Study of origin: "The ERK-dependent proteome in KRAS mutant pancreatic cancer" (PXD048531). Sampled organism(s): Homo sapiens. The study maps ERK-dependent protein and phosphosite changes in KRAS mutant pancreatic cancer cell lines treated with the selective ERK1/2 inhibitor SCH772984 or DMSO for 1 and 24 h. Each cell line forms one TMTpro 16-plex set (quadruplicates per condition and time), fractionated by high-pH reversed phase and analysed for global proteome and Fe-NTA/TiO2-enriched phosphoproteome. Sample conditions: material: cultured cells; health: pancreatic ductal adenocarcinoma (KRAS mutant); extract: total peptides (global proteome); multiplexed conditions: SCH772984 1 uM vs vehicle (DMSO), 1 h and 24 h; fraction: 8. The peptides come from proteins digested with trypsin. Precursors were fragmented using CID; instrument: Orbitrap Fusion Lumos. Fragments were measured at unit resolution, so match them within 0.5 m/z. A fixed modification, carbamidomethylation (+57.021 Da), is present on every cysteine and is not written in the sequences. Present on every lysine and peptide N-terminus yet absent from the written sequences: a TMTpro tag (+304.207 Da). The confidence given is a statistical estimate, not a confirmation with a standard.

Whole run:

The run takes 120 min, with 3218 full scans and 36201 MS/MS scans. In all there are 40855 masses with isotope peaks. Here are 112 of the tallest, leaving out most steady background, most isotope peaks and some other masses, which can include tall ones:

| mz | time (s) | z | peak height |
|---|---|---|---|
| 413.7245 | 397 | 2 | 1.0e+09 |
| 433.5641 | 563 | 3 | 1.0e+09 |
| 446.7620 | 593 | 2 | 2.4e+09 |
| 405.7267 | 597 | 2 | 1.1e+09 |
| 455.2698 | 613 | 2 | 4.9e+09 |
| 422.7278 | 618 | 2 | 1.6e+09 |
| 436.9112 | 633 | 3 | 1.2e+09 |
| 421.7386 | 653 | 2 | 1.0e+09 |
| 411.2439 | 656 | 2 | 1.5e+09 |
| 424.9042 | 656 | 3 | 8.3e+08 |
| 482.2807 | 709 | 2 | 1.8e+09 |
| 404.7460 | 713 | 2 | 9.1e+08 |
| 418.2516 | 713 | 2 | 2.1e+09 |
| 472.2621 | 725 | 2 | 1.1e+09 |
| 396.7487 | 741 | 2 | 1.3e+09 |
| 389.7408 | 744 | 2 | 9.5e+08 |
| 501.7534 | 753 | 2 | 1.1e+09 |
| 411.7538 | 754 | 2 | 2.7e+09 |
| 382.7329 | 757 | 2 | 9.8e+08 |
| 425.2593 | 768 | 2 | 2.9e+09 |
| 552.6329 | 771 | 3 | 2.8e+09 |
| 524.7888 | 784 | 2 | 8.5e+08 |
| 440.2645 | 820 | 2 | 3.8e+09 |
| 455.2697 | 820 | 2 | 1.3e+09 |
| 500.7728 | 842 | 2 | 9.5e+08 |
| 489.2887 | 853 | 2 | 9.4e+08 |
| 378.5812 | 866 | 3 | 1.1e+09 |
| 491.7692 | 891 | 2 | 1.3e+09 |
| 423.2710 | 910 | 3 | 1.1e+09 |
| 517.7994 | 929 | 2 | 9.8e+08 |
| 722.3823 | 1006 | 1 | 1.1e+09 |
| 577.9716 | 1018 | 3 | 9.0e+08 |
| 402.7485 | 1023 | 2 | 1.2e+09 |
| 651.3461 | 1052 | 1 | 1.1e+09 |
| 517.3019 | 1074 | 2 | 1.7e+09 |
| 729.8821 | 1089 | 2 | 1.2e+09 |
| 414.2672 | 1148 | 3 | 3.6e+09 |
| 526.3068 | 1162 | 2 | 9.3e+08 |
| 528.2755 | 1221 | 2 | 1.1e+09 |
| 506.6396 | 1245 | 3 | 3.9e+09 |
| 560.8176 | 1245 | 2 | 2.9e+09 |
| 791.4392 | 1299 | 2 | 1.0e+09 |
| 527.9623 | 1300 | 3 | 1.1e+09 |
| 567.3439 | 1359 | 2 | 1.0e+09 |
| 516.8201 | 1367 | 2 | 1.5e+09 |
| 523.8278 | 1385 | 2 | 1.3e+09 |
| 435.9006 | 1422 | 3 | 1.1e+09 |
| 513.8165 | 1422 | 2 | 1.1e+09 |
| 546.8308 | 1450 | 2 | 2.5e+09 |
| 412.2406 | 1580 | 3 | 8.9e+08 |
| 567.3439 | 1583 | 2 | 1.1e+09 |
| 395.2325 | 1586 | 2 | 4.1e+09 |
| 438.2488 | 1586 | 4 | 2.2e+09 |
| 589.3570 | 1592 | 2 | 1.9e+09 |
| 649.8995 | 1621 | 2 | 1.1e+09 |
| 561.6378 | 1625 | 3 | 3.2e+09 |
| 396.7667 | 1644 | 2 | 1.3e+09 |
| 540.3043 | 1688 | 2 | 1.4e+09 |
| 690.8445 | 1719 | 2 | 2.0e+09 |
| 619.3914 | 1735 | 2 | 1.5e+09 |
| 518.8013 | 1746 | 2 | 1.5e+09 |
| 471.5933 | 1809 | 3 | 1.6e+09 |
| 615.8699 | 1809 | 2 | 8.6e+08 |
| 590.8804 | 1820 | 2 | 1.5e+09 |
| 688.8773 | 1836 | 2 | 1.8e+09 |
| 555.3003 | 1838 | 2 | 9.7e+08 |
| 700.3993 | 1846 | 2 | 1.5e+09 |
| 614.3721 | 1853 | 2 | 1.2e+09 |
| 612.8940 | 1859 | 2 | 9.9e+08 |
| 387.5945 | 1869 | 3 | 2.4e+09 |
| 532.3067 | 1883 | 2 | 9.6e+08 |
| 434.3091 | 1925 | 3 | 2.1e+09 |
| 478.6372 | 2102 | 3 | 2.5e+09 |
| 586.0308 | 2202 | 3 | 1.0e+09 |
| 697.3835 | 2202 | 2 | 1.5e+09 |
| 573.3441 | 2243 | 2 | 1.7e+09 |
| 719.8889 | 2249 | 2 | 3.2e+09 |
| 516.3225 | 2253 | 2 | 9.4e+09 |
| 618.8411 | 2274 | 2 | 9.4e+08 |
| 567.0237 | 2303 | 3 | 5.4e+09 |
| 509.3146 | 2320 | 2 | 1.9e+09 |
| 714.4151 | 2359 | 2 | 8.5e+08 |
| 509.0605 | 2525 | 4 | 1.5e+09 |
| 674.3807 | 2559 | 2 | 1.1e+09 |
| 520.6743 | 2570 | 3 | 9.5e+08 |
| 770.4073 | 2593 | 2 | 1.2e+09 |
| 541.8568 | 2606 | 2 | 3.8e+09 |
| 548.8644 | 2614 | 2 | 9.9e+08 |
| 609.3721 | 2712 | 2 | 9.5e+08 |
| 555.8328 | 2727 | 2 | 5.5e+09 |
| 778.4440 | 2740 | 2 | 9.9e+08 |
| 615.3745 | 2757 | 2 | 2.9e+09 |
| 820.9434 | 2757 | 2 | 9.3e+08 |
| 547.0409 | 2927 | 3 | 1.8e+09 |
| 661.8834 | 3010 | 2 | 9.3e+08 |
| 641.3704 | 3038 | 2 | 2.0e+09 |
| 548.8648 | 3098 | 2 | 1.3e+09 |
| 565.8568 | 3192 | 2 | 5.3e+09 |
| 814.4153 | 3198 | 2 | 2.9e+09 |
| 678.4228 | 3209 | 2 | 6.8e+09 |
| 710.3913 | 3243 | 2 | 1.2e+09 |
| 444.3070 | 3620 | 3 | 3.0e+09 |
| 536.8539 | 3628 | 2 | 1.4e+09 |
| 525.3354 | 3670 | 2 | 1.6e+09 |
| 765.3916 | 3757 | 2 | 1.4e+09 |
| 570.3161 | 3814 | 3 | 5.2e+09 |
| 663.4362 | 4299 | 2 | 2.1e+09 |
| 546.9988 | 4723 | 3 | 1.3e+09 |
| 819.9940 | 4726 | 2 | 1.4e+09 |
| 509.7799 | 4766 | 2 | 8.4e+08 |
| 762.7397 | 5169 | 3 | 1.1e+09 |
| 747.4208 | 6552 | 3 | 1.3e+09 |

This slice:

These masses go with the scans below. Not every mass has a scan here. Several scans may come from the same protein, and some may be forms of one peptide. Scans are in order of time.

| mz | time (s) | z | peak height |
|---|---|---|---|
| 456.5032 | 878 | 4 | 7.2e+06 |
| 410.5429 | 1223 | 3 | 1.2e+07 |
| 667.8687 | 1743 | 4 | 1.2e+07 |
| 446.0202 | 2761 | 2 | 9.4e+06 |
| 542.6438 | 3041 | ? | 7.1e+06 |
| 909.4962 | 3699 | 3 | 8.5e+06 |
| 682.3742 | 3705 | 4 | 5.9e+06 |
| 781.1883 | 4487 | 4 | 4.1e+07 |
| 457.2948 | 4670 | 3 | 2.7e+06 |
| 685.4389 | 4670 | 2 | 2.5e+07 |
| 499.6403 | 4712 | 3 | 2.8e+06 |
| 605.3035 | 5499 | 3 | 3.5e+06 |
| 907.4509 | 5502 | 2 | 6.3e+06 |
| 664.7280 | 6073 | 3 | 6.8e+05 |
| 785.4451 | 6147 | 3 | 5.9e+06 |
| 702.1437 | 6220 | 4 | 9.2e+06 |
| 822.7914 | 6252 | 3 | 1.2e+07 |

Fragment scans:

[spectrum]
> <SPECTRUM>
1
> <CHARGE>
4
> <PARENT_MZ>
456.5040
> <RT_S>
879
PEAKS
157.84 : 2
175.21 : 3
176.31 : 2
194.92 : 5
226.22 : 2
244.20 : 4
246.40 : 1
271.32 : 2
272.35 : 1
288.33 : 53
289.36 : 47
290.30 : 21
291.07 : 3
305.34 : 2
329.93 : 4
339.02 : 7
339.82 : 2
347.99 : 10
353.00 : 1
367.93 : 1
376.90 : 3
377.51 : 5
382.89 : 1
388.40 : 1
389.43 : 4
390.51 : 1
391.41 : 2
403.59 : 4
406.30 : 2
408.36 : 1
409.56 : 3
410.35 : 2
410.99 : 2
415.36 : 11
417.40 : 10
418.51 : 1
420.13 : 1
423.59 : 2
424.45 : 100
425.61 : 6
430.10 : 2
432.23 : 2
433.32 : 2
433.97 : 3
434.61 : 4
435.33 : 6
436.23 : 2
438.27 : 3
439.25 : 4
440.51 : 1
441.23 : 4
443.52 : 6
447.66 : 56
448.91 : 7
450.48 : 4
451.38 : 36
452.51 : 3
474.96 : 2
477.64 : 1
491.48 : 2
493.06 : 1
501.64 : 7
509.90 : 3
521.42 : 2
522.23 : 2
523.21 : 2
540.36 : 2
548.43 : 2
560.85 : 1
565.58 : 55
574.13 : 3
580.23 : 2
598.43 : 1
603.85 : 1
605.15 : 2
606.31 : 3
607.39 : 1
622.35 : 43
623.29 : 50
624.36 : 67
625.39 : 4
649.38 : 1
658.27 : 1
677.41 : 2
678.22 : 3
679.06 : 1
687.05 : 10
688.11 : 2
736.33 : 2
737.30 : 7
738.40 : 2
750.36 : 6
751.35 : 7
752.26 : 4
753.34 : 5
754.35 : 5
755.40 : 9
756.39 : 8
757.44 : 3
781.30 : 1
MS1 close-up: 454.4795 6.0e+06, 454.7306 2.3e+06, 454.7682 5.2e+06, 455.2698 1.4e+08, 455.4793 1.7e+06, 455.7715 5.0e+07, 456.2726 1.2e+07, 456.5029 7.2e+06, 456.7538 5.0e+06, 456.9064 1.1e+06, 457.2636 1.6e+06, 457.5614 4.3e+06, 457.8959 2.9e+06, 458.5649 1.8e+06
Marked peaks: 451.38: y1 +K, 347.99: y3++ +NE, 447.66: y5++ +AQ, 417.40: b5++, 565.58: b8++ +PAQ, 622.35: b9++ +N, 687.05: b10++ +E, 452.51: y1 isotope
Hits:
- GEGERPAQNEK (95%)
Protein: Heterogeneous nuclear ribonucleoprotein M (HNRNPM, P52272)

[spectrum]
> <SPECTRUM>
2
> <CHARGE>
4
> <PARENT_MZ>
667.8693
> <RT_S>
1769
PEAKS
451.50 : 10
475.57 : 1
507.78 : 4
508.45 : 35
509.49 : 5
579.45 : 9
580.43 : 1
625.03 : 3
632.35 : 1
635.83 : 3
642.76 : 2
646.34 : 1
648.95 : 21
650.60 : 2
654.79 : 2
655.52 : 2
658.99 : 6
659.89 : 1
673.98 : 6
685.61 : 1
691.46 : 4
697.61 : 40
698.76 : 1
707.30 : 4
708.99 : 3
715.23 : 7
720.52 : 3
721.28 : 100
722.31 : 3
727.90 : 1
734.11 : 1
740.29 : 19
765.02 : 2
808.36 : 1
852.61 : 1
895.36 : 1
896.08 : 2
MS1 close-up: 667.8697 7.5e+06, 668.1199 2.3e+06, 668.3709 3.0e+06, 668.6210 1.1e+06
Marked peaks: 451.50: y1 +K, 508.45: y2 +G, 579.45: y3 +A, 650.60: y4 +A, 691.46: y13-H2O++, 509.49: y2 isotope, 580.43: y3 isotope
Hits:
- KEGTGSTATSSSSTAGAAGK (99%)
Protein: Eukaryotic translation initiation factor 3 subunit H (EIF3H, O15372)

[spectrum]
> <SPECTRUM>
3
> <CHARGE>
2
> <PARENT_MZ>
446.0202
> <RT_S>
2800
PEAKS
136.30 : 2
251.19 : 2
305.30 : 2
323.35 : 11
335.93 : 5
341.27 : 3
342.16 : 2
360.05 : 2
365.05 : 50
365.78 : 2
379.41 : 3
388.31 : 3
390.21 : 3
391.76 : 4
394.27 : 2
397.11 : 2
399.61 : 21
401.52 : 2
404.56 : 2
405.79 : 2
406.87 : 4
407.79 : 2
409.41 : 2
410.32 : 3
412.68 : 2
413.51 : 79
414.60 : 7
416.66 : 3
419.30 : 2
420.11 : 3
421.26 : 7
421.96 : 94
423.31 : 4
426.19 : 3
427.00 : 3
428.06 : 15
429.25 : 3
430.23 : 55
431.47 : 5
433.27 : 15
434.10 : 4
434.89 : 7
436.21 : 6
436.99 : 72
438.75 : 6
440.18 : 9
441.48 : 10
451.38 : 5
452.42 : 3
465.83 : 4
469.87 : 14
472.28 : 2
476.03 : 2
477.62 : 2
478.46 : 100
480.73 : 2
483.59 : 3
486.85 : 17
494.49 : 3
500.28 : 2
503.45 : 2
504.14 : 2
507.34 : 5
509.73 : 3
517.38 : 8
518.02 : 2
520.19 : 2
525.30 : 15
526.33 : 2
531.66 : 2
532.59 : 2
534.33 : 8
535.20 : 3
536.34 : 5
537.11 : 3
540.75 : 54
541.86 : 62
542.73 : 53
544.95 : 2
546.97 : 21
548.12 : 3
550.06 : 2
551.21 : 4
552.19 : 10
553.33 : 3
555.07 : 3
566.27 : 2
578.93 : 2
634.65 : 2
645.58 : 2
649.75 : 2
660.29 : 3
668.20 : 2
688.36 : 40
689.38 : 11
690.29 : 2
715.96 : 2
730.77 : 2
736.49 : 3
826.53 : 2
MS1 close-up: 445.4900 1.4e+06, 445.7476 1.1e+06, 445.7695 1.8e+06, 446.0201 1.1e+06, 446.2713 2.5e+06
Marked peaks: no assignments
Hits: unknown

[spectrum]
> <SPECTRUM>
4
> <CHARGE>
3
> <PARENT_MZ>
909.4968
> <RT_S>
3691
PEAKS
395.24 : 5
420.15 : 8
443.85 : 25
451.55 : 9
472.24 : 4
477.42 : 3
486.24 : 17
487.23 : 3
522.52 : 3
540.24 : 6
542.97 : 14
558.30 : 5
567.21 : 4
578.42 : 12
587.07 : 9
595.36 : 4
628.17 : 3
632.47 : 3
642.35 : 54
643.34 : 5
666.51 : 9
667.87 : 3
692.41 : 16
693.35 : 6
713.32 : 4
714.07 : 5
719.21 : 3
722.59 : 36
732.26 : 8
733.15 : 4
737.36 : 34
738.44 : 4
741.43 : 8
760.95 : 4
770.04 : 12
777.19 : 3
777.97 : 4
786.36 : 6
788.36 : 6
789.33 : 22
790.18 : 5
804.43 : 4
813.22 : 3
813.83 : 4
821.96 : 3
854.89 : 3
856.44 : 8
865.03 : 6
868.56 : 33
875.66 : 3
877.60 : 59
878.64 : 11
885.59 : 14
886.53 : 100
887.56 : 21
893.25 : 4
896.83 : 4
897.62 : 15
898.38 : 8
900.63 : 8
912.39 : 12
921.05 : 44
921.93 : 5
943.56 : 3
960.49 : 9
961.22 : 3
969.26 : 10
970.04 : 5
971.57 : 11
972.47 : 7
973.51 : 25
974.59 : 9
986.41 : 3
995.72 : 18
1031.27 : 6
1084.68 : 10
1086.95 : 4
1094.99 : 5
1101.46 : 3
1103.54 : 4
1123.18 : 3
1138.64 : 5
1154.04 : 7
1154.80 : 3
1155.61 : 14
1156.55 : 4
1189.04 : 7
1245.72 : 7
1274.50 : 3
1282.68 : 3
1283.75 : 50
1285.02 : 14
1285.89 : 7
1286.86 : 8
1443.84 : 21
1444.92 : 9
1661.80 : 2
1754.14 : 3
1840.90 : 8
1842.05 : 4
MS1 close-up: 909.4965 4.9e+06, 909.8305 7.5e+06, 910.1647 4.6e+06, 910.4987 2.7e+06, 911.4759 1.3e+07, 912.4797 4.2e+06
Marked peaks: 595.36: y3 +GSK, 692.41: y4 +P, 789.33: y5 +P, 395.24: y5++, 886.53: y6 +P, 443.85: y6++, 973.51: y7 +S, 1245.72: y10 +GSQ, 1443.84: y12 +PT, 722.59: y12++, 786.36: y13++ +Q, 821.96: y14++ +A, 995.72: y17++ +PHL, 1031.27: y18++ +A, 1154.04: y20++ +FV, 420.15: b1 +D, 567.21: b2 +F, 737.36: b4 +VA, 971.57: b6 +PH, 486.24: b6++, 1084.68: b7 +L, 542.97: b7++, 1155.61: b8 +A, 1283.75: b9 +Q, 642.35: b9++, 741.43: b11++ +PT, 877.60: b14++ +GSQ, 1840.90: b15 +S, 921.05: b15++, 969.26: b16++ +P, 1094.99: b19++ +PPG, 868.56: b14-H2O++, 960.49: b16-H2O++, 578.42: b8++ or y3-NH3, 770.04: b12++ or y20+++, 912.39: b15-H2O++ or b15-NH3++, 693.35: y4 isotope, 738.44: b4 isotope, 790.18: y5 isotope, 887.56: y6 isotope, 972.47: b6 isotope, 974.59: y7 isotope, 1156.55: b8 isotope, 1444.92: y12 isotope, 1842.05: b15 isotope
Hits:
- DFVAPHLAQPTGSQSPPPGSK (99%)
Protein: FAST kinase domain-containing protein 4 (TBRG4, Q969Z0)

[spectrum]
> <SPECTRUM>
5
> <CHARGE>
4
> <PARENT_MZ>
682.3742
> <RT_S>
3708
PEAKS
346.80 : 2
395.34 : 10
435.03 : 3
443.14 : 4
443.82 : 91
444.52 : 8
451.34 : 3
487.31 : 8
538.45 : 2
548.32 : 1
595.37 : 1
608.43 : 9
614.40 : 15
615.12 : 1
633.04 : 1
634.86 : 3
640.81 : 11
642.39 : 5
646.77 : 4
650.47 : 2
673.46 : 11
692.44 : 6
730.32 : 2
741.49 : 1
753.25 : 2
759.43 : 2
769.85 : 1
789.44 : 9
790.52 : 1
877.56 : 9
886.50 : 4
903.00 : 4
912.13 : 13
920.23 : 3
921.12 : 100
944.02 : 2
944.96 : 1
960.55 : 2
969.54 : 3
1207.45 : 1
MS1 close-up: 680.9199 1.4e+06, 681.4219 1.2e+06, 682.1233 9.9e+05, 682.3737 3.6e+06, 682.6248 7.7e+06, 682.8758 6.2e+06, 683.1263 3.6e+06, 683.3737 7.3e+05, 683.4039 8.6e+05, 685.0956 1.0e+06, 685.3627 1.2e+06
The same neutral mass as scan 4, in a different charge state and at about the same time. Shared peaks include that scan's b14++, b15++, b16++, y4, y5, y5++, y6 and y6++.
Marked peaks: 451.34: y1 +K, 692.44: y4 +PGS, 346.80: y4++, 789.44: y5 +P, 395.34: y5++, 886.50: y6 +P, 443.82: y6++, 487.31: y7++ +S, 642.39: b9++, 877.56: b14++, 921.12: b15++ +S, 969.54: b16++ +P, 614.40: y10-H2O++, 912.13: b15-H2O++, 790.52: y5 isotope
Hits:
- DFVAPHLAQPTGSQSPPPGSK (99%)
Protein: FAST kinase domain-containing protein 4 (TBRG4, Q969Z0)

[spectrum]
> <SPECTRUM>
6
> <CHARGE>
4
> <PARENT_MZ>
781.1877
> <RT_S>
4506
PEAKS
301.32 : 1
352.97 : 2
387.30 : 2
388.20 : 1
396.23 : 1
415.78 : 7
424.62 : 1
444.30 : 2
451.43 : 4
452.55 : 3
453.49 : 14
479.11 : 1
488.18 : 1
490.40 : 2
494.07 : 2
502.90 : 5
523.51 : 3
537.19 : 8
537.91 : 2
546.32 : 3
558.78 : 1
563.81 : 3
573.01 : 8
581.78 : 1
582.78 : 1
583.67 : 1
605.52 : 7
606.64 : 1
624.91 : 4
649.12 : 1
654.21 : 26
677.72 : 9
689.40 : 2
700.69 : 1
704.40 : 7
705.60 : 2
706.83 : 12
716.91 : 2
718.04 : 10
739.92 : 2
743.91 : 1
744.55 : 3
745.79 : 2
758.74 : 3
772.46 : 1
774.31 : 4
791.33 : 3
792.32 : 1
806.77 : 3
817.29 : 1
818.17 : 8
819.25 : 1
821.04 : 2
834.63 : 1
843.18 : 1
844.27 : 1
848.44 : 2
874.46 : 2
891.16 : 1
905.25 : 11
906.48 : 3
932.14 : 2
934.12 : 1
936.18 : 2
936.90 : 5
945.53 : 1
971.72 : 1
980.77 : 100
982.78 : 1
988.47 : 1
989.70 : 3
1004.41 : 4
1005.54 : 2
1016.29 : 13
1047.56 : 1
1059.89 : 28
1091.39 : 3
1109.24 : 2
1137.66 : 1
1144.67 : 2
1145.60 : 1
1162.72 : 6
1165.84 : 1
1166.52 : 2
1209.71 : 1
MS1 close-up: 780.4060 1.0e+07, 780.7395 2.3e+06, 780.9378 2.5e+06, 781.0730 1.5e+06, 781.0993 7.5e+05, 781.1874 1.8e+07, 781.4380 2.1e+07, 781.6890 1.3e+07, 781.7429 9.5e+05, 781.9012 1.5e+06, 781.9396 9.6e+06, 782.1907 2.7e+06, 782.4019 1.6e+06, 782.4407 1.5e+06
Marked peaks: no assignments
Hits: no peptide assigned

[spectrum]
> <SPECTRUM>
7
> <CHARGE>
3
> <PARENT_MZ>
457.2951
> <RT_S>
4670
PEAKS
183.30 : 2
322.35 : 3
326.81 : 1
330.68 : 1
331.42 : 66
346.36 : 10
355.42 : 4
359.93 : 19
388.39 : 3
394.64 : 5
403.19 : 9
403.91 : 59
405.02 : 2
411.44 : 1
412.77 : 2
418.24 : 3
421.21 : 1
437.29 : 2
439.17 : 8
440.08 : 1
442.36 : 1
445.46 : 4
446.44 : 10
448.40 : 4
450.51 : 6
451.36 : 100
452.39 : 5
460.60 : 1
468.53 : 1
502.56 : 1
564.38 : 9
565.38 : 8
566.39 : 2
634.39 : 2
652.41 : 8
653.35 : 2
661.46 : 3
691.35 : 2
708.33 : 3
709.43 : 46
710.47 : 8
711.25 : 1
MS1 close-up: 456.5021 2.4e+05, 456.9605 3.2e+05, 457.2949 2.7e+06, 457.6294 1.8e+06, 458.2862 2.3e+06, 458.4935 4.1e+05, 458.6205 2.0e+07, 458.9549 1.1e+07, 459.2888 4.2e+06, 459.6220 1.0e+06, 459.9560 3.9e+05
Marked peaks: 451.36: y1 +K, 564.38: y2 +L, 661.46: y3 +P, 331.42: y3++, 359.93: y4++ +G, 403.19: y5++ +S, 418.24: b1 +I, 565.38: b2 +F, 652.41: b3 +S, 709.43: b4 +G, 355.42: b4++, 403.91: b5++ +P, 634.39: b3-H2O, 346.36: b4-H2O++, 452.39: y1 isotope, 566.39: b2 isotope, 653.35: b3 isotope, 710.47: b4 isotope
Hits:
- IFSGPLK (99%)
Protein: Zinc phosphodiesterase ELAC protein 2 (ELAC2, Q9BQ52)

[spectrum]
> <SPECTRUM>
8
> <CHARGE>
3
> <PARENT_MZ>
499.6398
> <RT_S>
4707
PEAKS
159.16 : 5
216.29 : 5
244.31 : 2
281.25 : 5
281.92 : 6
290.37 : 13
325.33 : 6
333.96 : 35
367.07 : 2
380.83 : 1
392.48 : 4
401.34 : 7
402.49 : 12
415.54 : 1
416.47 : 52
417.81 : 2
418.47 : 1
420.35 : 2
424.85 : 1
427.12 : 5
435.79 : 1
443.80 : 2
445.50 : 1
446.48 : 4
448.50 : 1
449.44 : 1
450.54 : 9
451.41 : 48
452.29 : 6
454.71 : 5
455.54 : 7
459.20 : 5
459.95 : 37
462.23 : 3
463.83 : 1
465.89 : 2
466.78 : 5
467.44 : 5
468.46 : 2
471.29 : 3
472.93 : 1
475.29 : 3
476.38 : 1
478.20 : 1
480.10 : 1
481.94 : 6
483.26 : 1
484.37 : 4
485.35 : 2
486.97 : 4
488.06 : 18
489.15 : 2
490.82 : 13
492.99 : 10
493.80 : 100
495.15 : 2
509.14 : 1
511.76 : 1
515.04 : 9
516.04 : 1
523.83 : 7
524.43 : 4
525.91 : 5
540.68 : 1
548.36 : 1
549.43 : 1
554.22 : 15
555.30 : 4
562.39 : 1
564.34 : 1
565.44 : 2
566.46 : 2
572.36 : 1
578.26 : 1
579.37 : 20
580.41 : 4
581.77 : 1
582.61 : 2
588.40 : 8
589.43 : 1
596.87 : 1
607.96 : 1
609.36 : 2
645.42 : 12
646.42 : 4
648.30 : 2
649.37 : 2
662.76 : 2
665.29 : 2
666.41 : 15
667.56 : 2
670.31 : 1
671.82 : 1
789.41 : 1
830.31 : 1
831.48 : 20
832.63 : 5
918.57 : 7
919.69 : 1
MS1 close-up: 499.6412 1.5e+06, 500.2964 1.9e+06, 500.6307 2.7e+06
Marked peaks: 451.41: y1 +K, 579.37: y2 +Q, 290.37: y2++, 666.41: y3 +S, 333.96: y3++, 831.48: b5, 416.47: b5++, 918.57: b6 +S, 459.95: b6++, 649.37: y3-NH3, 515.04: b7-H2O++, 493.80: prec-H2O+++, 452.29: y1 isotope, 580.41: y2 isotope, 667.56: y3 isotope, 832.63: b5 isotope, 919.69: b6 isotope
Hits:
- AGERISQK (75%)
Protein: [F-actin]-monooxygenase MICAL2 (MICAL2, O94851), if the peptide is right

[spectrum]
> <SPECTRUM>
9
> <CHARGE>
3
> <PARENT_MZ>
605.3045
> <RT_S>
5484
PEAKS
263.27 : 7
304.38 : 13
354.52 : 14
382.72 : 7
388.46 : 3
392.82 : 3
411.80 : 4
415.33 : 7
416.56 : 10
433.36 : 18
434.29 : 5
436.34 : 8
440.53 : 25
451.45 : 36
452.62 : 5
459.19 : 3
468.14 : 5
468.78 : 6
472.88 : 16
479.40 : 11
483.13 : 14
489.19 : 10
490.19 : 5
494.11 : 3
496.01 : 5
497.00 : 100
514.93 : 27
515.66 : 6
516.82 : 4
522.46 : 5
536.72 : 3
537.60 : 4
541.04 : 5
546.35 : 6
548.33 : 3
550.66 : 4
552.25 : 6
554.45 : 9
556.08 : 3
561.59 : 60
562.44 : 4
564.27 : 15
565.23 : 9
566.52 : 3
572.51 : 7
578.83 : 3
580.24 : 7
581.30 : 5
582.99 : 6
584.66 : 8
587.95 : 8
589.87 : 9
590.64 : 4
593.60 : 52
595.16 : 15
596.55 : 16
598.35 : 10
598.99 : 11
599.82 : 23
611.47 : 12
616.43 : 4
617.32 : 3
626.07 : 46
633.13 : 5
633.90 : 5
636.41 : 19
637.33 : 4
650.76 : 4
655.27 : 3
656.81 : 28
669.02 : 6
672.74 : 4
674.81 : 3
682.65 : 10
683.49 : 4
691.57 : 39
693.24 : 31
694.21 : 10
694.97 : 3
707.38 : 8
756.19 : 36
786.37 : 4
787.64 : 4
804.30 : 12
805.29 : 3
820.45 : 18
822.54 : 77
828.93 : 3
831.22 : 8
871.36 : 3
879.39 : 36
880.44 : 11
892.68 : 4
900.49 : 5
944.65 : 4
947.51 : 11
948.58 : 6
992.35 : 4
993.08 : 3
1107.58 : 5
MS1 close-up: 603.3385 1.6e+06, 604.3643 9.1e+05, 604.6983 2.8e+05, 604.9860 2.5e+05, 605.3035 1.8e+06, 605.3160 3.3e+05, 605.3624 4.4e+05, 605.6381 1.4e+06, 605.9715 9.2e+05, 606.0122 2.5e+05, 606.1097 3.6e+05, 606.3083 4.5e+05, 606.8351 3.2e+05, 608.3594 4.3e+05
Marked peaks: 304.38: y2 +ER, 433.36: y3 +E, 564.27: y4 +M, 693.24: y5 +E, 822.54: y6 +E, 1107.58: y9 +GDI, 554.45: y9++, 589.87: y10++ +A, 489.19: b2 +AL, 636.41: b3 +F, 707.38: b4 +A, 879.39: b6 +GD, 440.53: b6++, 497.00: b7++ +I, 561.59: b8++ +E, 626.07: b9++ +E, 691.57: b10++ +M, 756.19: b11++ +E, 820.45: b12++ +E, 682.65: b10-H2O++, 434.29: y3 isotope, 637.33: b3 isotope, 694.21: y5 isotope, 880.44: b6 isotope
Hits:
- ALFAGDIEEMEER (99%)
Protein: Zinc phosphodiesterase ELAC protein 2 (ELAC2, Q9BQ52)

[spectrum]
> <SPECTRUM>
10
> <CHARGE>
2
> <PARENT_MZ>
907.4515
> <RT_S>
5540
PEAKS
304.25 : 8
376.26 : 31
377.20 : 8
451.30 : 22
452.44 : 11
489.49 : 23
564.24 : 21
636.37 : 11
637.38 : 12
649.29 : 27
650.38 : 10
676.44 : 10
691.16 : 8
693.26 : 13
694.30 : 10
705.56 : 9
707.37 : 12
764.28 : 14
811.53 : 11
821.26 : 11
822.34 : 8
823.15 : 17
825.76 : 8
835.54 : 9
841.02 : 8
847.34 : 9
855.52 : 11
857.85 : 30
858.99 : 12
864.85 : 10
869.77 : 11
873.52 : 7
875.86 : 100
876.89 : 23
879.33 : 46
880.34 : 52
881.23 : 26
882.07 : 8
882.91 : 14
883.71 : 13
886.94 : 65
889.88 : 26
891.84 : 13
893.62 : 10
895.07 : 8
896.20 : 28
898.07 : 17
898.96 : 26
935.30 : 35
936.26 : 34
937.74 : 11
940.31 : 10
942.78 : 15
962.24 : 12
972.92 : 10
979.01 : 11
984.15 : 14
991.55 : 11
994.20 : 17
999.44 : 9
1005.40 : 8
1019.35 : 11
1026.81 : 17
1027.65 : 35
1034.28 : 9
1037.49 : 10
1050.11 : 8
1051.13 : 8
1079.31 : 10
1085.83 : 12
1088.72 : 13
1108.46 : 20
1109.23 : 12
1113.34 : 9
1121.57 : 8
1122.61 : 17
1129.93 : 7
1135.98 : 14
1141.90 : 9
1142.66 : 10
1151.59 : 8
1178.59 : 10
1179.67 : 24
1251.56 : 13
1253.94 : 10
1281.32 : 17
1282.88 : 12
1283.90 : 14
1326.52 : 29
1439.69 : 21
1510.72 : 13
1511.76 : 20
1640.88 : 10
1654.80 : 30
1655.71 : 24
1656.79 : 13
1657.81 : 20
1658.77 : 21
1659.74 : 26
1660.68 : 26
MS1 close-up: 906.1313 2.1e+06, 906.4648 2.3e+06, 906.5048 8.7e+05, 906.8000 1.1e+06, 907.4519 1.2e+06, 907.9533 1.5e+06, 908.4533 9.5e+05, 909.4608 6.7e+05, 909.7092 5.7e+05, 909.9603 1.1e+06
Same neutral mass as scan 9, at another charge. Recurring here: that scan's b2, b3, b4, b6, y2, y4 and y5.
Marked peaks: 304.25: y2 +ER, 564.24: y4 +ME, 693.26: y5 +E, 935.30: y7 +IE, 1178.59: y10 +AGD, 376.26: b1 +A, 489.49: b2 +L, 636.37: b3 +F, 707.37: b4 +A, 764.28: b5 +G, 879.33: b6 +D, 1121.57: b8 +IE, 1510.72: b11 +EME, 377.20: b1 isotope
Hits:
- ALFAGDIEEMEER (90%)
Protein: Zinc phosphodiesterase ELAC protein 2 (ELAC2, Q9BQ52)

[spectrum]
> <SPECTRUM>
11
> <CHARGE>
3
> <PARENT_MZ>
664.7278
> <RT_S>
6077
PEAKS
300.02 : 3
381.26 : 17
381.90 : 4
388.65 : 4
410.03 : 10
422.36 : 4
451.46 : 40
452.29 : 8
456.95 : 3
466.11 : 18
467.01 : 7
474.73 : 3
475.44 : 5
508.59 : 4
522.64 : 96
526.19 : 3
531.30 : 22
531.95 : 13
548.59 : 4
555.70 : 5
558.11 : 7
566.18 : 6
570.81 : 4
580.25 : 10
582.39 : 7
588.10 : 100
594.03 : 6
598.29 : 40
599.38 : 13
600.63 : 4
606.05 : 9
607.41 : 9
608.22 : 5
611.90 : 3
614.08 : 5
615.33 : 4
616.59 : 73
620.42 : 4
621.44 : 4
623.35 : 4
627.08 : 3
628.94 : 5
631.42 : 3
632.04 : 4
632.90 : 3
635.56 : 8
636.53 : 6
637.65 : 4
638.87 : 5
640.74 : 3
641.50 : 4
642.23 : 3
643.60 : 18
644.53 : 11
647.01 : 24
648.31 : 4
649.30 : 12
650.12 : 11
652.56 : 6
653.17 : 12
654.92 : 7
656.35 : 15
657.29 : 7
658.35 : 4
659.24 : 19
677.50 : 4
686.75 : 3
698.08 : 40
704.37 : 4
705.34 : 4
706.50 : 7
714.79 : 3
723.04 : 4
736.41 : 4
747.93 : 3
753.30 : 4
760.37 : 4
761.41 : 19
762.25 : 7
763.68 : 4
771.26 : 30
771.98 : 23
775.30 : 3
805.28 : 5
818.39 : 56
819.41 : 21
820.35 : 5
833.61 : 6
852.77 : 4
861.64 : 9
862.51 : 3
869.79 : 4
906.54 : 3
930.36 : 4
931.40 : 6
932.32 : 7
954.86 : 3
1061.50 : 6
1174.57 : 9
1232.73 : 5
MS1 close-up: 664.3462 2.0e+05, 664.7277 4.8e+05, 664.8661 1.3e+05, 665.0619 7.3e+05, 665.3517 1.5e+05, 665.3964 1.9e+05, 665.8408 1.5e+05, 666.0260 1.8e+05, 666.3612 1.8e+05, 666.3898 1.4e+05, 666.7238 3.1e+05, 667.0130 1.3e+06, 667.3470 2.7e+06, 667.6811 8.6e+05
Marked peaks: 451.46: y1 +K, 598.29: y2 +M(ox), 761.41: y3 +Y, 381.26: y3++, 818.39: y4 +G, 522.64: y6++ +LL, 861.64: b5, 531.30: b7++ +SL, 1174.57: b8 +L, 588.10: b8++, 616.59: b9++ +G, 698.08: b10++ +Y, 771.26: b11++ +M(ox), 580.25: y2-H2O, 607.41: b9-H2O++, 452.29: y1 isotope, 599.38: y2 isotope, 762.25: y3 isotope, 819.41: y4 isotope, 862.51: b5 isotope
Hits:
- TLQTISLLGYM(ox)K (99%)
Protein: SWI/SNF-related matrix-associated actin-dependent regulator of chromatin subfamily A member 5 (SMARCA5, O60264)

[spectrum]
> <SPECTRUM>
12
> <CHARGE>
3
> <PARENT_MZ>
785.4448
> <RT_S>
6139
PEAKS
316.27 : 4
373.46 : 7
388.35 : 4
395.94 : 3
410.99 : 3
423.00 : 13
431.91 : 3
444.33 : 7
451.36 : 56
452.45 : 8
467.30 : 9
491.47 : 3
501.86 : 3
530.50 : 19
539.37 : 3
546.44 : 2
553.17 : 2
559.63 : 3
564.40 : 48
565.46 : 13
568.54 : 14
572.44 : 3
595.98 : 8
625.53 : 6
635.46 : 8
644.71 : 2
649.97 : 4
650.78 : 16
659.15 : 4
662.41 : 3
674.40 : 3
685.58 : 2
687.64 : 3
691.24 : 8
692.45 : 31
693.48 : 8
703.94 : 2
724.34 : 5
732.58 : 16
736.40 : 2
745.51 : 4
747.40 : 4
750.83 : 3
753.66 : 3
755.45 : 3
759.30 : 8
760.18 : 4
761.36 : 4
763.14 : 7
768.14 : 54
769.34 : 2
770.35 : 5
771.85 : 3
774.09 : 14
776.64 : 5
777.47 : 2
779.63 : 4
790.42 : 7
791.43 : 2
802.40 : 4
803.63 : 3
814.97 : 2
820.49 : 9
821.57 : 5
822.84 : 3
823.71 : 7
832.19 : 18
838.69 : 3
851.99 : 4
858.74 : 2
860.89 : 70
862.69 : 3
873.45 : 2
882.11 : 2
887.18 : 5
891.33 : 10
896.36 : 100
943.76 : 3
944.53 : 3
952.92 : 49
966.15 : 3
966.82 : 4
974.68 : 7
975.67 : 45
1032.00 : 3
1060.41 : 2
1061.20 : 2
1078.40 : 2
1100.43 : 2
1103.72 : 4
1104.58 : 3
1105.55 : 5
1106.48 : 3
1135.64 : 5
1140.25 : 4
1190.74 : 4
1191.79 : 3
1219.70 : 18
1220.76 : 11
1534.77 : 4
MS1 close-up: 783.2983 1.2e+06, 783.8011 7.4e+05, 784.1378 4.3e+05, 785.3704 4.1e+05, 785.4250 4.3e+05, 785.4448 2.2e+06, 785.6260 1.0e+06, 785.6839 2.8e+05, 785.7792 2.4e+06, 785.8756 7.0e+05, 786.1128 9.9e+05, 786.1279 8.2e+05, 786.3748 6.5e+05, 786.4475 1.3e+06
Marked peaks: 451.36: y1 +K, 564.40: y2 +L, 635.46: y3 +A, 692.45: y4 +G, 820.49: y5 +Q, 1135.64: y8 +PFA, 568.54: y8++, 625.53: y9++ +N, 747.40: y11++ +DE, 790.42: b5, 1105.55: b8 +ADE, 1219.70: b9 +N, 732.58: b11++ +PF, 1534.77: b12 +A, 768.14: b12++, 832.19: b13++ +Q, 860.89: b14++ +G, 896.36: b15++ +A, 952.92: b16++ +L, 546.44: y2-H2O, 774.09: y12-H2O++, 452.45: y1 isotope, 565.46: y2 isotope, 693.48: y4 isotope, 791.43: b5 isotope, 821.57: y5 isotope, 1106.48: b8 isotope, 1220.76: b9 isotope
Hits:
- SVSLVADENPFAQGALK (99%)
Protein: Gelsolin (GSN, P06396)

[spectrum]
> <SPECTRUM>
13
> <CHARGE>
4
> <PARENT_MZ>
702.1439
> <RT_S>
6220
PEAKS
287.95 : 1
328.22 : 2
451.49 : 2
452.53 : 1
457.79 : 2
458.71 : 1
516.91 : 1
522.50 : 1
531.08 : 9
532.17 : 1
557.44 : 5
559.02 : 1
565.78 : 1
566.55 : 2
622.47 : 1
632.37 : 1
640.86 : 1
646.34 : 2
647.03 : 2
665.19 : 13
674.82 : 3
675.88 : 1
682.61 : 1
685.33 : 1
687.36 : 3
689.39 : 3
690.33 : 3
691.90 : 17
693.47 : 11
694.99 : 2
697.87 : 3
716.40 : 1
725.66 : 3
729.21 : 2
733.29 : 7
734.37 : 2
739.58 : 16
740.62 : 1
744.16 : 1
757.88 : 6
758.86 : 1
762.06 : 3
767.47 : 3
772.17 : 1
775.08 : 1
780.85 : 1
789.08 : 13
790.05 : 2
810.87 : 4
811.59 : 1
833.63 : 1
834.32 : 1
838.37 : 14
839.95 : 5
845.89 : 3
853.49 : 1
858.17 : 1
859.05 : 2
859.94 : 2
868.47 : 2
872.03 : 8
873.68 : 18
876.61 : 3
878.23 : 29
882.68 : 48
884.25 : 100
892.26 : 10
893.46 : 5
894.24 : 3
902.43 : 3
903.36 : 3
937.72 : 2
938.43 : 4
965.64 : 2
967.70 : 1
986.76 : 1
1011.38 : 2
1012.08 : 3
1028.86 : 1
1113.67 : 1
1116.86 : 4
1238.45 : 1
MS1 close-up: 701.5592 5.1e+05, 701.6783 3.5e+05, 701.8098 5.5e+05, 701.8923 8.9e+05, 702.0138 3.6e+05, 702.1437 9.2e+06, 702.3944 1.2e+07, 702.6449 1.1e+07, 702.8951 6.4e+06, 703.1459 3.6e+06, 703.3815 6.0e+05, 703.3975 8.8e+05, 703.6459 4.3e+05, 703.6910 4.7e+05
Marked peaks: 733.29: y6, 665.19: y11++, 757.88: y13++ +GE, 873.68: y15++ +AC, 1116.86: y19++, 531.08: b6++, 739.58: b10++, 789.08: b11++ +V, 902.43: b13++ +VQ, 691.90: b15+++ +IR, 878.23: b20+++, 767.47: b4-NH3, 872.03: b20-H2O+++, 838.37: b12++ or y14++, 697.87: prec-H2O++++, 734.37: y6 isotope
Hits:
- LRPLFEACGEVVQIRPIFSNR (99%)
Protein: Spliceosome associated factor 3, U4/U6 recycling protein (SART3, Q15020)

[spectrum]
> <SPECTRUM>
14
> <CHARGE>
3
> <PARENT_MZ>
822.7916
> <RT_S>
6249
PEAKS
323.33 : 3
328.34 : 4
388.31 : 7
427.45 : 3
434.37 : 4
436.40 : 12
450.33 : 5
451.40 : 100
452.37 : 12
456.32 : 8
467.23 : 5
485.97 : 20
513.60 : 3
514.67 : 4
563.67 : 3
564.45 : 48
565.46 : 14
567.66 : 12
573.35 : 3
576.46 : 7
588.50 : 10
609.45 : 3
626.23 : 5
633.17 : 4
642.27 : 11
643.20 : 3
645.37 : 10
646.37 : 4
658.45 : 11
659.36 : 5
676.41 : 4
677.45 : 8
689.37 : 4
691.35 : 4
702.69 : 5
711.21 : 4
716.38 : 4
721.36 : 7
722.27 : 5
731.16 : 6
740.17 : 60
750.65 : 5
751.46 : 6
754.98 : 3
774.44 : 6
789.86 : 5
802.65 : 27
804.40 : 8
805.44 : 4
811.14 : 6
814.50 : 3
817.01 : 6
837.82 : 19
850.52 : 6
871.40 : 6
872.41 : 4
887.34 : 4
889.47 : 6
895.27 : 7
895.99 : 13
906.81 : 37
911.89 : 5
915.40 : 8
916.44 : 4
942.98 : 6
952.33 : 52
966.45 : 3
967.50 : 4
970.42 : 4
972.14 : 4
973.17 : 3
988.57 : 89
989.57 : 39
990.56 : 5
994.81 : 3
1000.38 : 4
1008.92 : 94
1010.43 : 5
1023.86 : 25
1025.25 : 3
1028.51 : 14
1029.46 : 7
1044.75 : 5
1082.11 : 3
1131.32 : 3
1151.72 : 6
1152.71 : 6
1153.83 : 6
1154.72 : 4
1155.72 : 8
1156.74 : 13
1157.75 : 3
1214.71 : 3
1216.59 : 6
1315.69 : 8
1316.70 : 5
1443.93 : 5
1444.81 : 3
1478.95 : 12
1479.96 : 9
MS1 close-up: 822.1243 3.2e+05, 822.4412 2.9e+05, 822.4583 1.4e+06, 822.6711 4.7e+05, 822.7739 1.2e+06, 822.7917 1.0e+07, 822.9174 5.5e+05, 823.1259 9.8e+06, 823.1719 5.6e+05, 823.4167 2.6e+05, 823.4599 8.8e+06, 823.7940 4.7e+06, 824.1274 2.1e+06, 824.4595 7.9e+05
Marked peaks: 451.40: y1 +K, 564.45: y2 +L, 837.82: y4 +CL, 1023.86: y6 +GE, 1151.72: y7 +Q, 626.23: y8++ +V, 1478.95: y10 +PM, 740.17: y10++, 434.37: b1 +E, 588.50: b3 +GP, 689.37: b4 +T, 802.65: b5 +L, 658.45: b10++, 1443.93: b11 +Q, 952.33: b15++, 1008.92: b16++ +L, 988.57: b7 or y15++, 452.37: y1 isotope, 565.46: y2 isotope, 1152.71: y7 isotope, 1444.81: b11 isotope, 1479.96: y10 isotope
Hits:
- EGPTLSVPMVQGECLLK (99%)
Protein: Zinc phosphodiesterase ELAC protein 2 (ELAC2, Q9BQ52)

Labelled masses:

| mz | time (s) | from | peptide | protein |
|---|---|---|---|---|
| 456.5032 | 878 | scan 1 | GEGERPAQNEK | HNRNPM |
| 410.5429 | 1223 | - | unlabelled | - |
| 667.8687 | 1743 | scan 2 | KEGTGSTATSSSSTAGAAGK | EIF3H |
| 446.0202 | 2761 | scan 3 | unlabelled | - |
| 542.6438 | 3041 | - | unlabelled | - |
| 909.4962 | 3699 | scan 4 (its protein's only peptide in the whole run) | DFVAPHLAQPTGSQSPPPGSK | TBRG4 (rests on one peptide) |
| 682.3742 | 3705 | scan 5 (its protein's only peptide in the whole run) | DFVAPHLAQPTGSQSPPPGSK | TBRG4 (rests on one peptide) |
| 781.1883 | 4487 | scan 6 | unlabelled | - |
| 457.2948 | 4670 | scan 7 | IFSGPLK | ELAC2 |
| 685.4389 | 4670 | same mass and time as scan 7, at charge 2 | IFSGPLK | ELAC2 |
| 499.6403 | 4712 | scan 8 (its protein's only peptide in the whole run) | AGERISQK (uncertain) | MICAL2, if the peptide is right (rests on one peptide) |
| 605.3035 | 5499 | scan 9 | ALFAGDIEEMEER | ELAC2 |
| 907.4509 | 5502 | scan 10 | ALFAGDIEEMEER | ELAC2 |
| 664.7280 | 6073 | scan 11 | TLQTISLLGYM(ox)K | SMARCA5 |
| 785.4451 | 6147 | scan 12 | SVSLVADENPFAQGALK | GSN |
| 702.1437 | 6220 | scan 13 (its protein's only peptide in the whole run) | LRPLFEACGEVVQIRPIFSNR | SART3 (rests on one peptide) |
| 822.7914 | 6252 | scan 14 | EGPTLSVPMVQGECLLK | ELAC2 |

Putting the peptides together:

- Scans 7, 9, 10 and 14: 3 peptides of Zinc phosphodiesterase ELAC protein 2 (ELAC2, Q9BQ52). These scans cover residues 153-159, 408-424 and 769-781 of its 826 residues.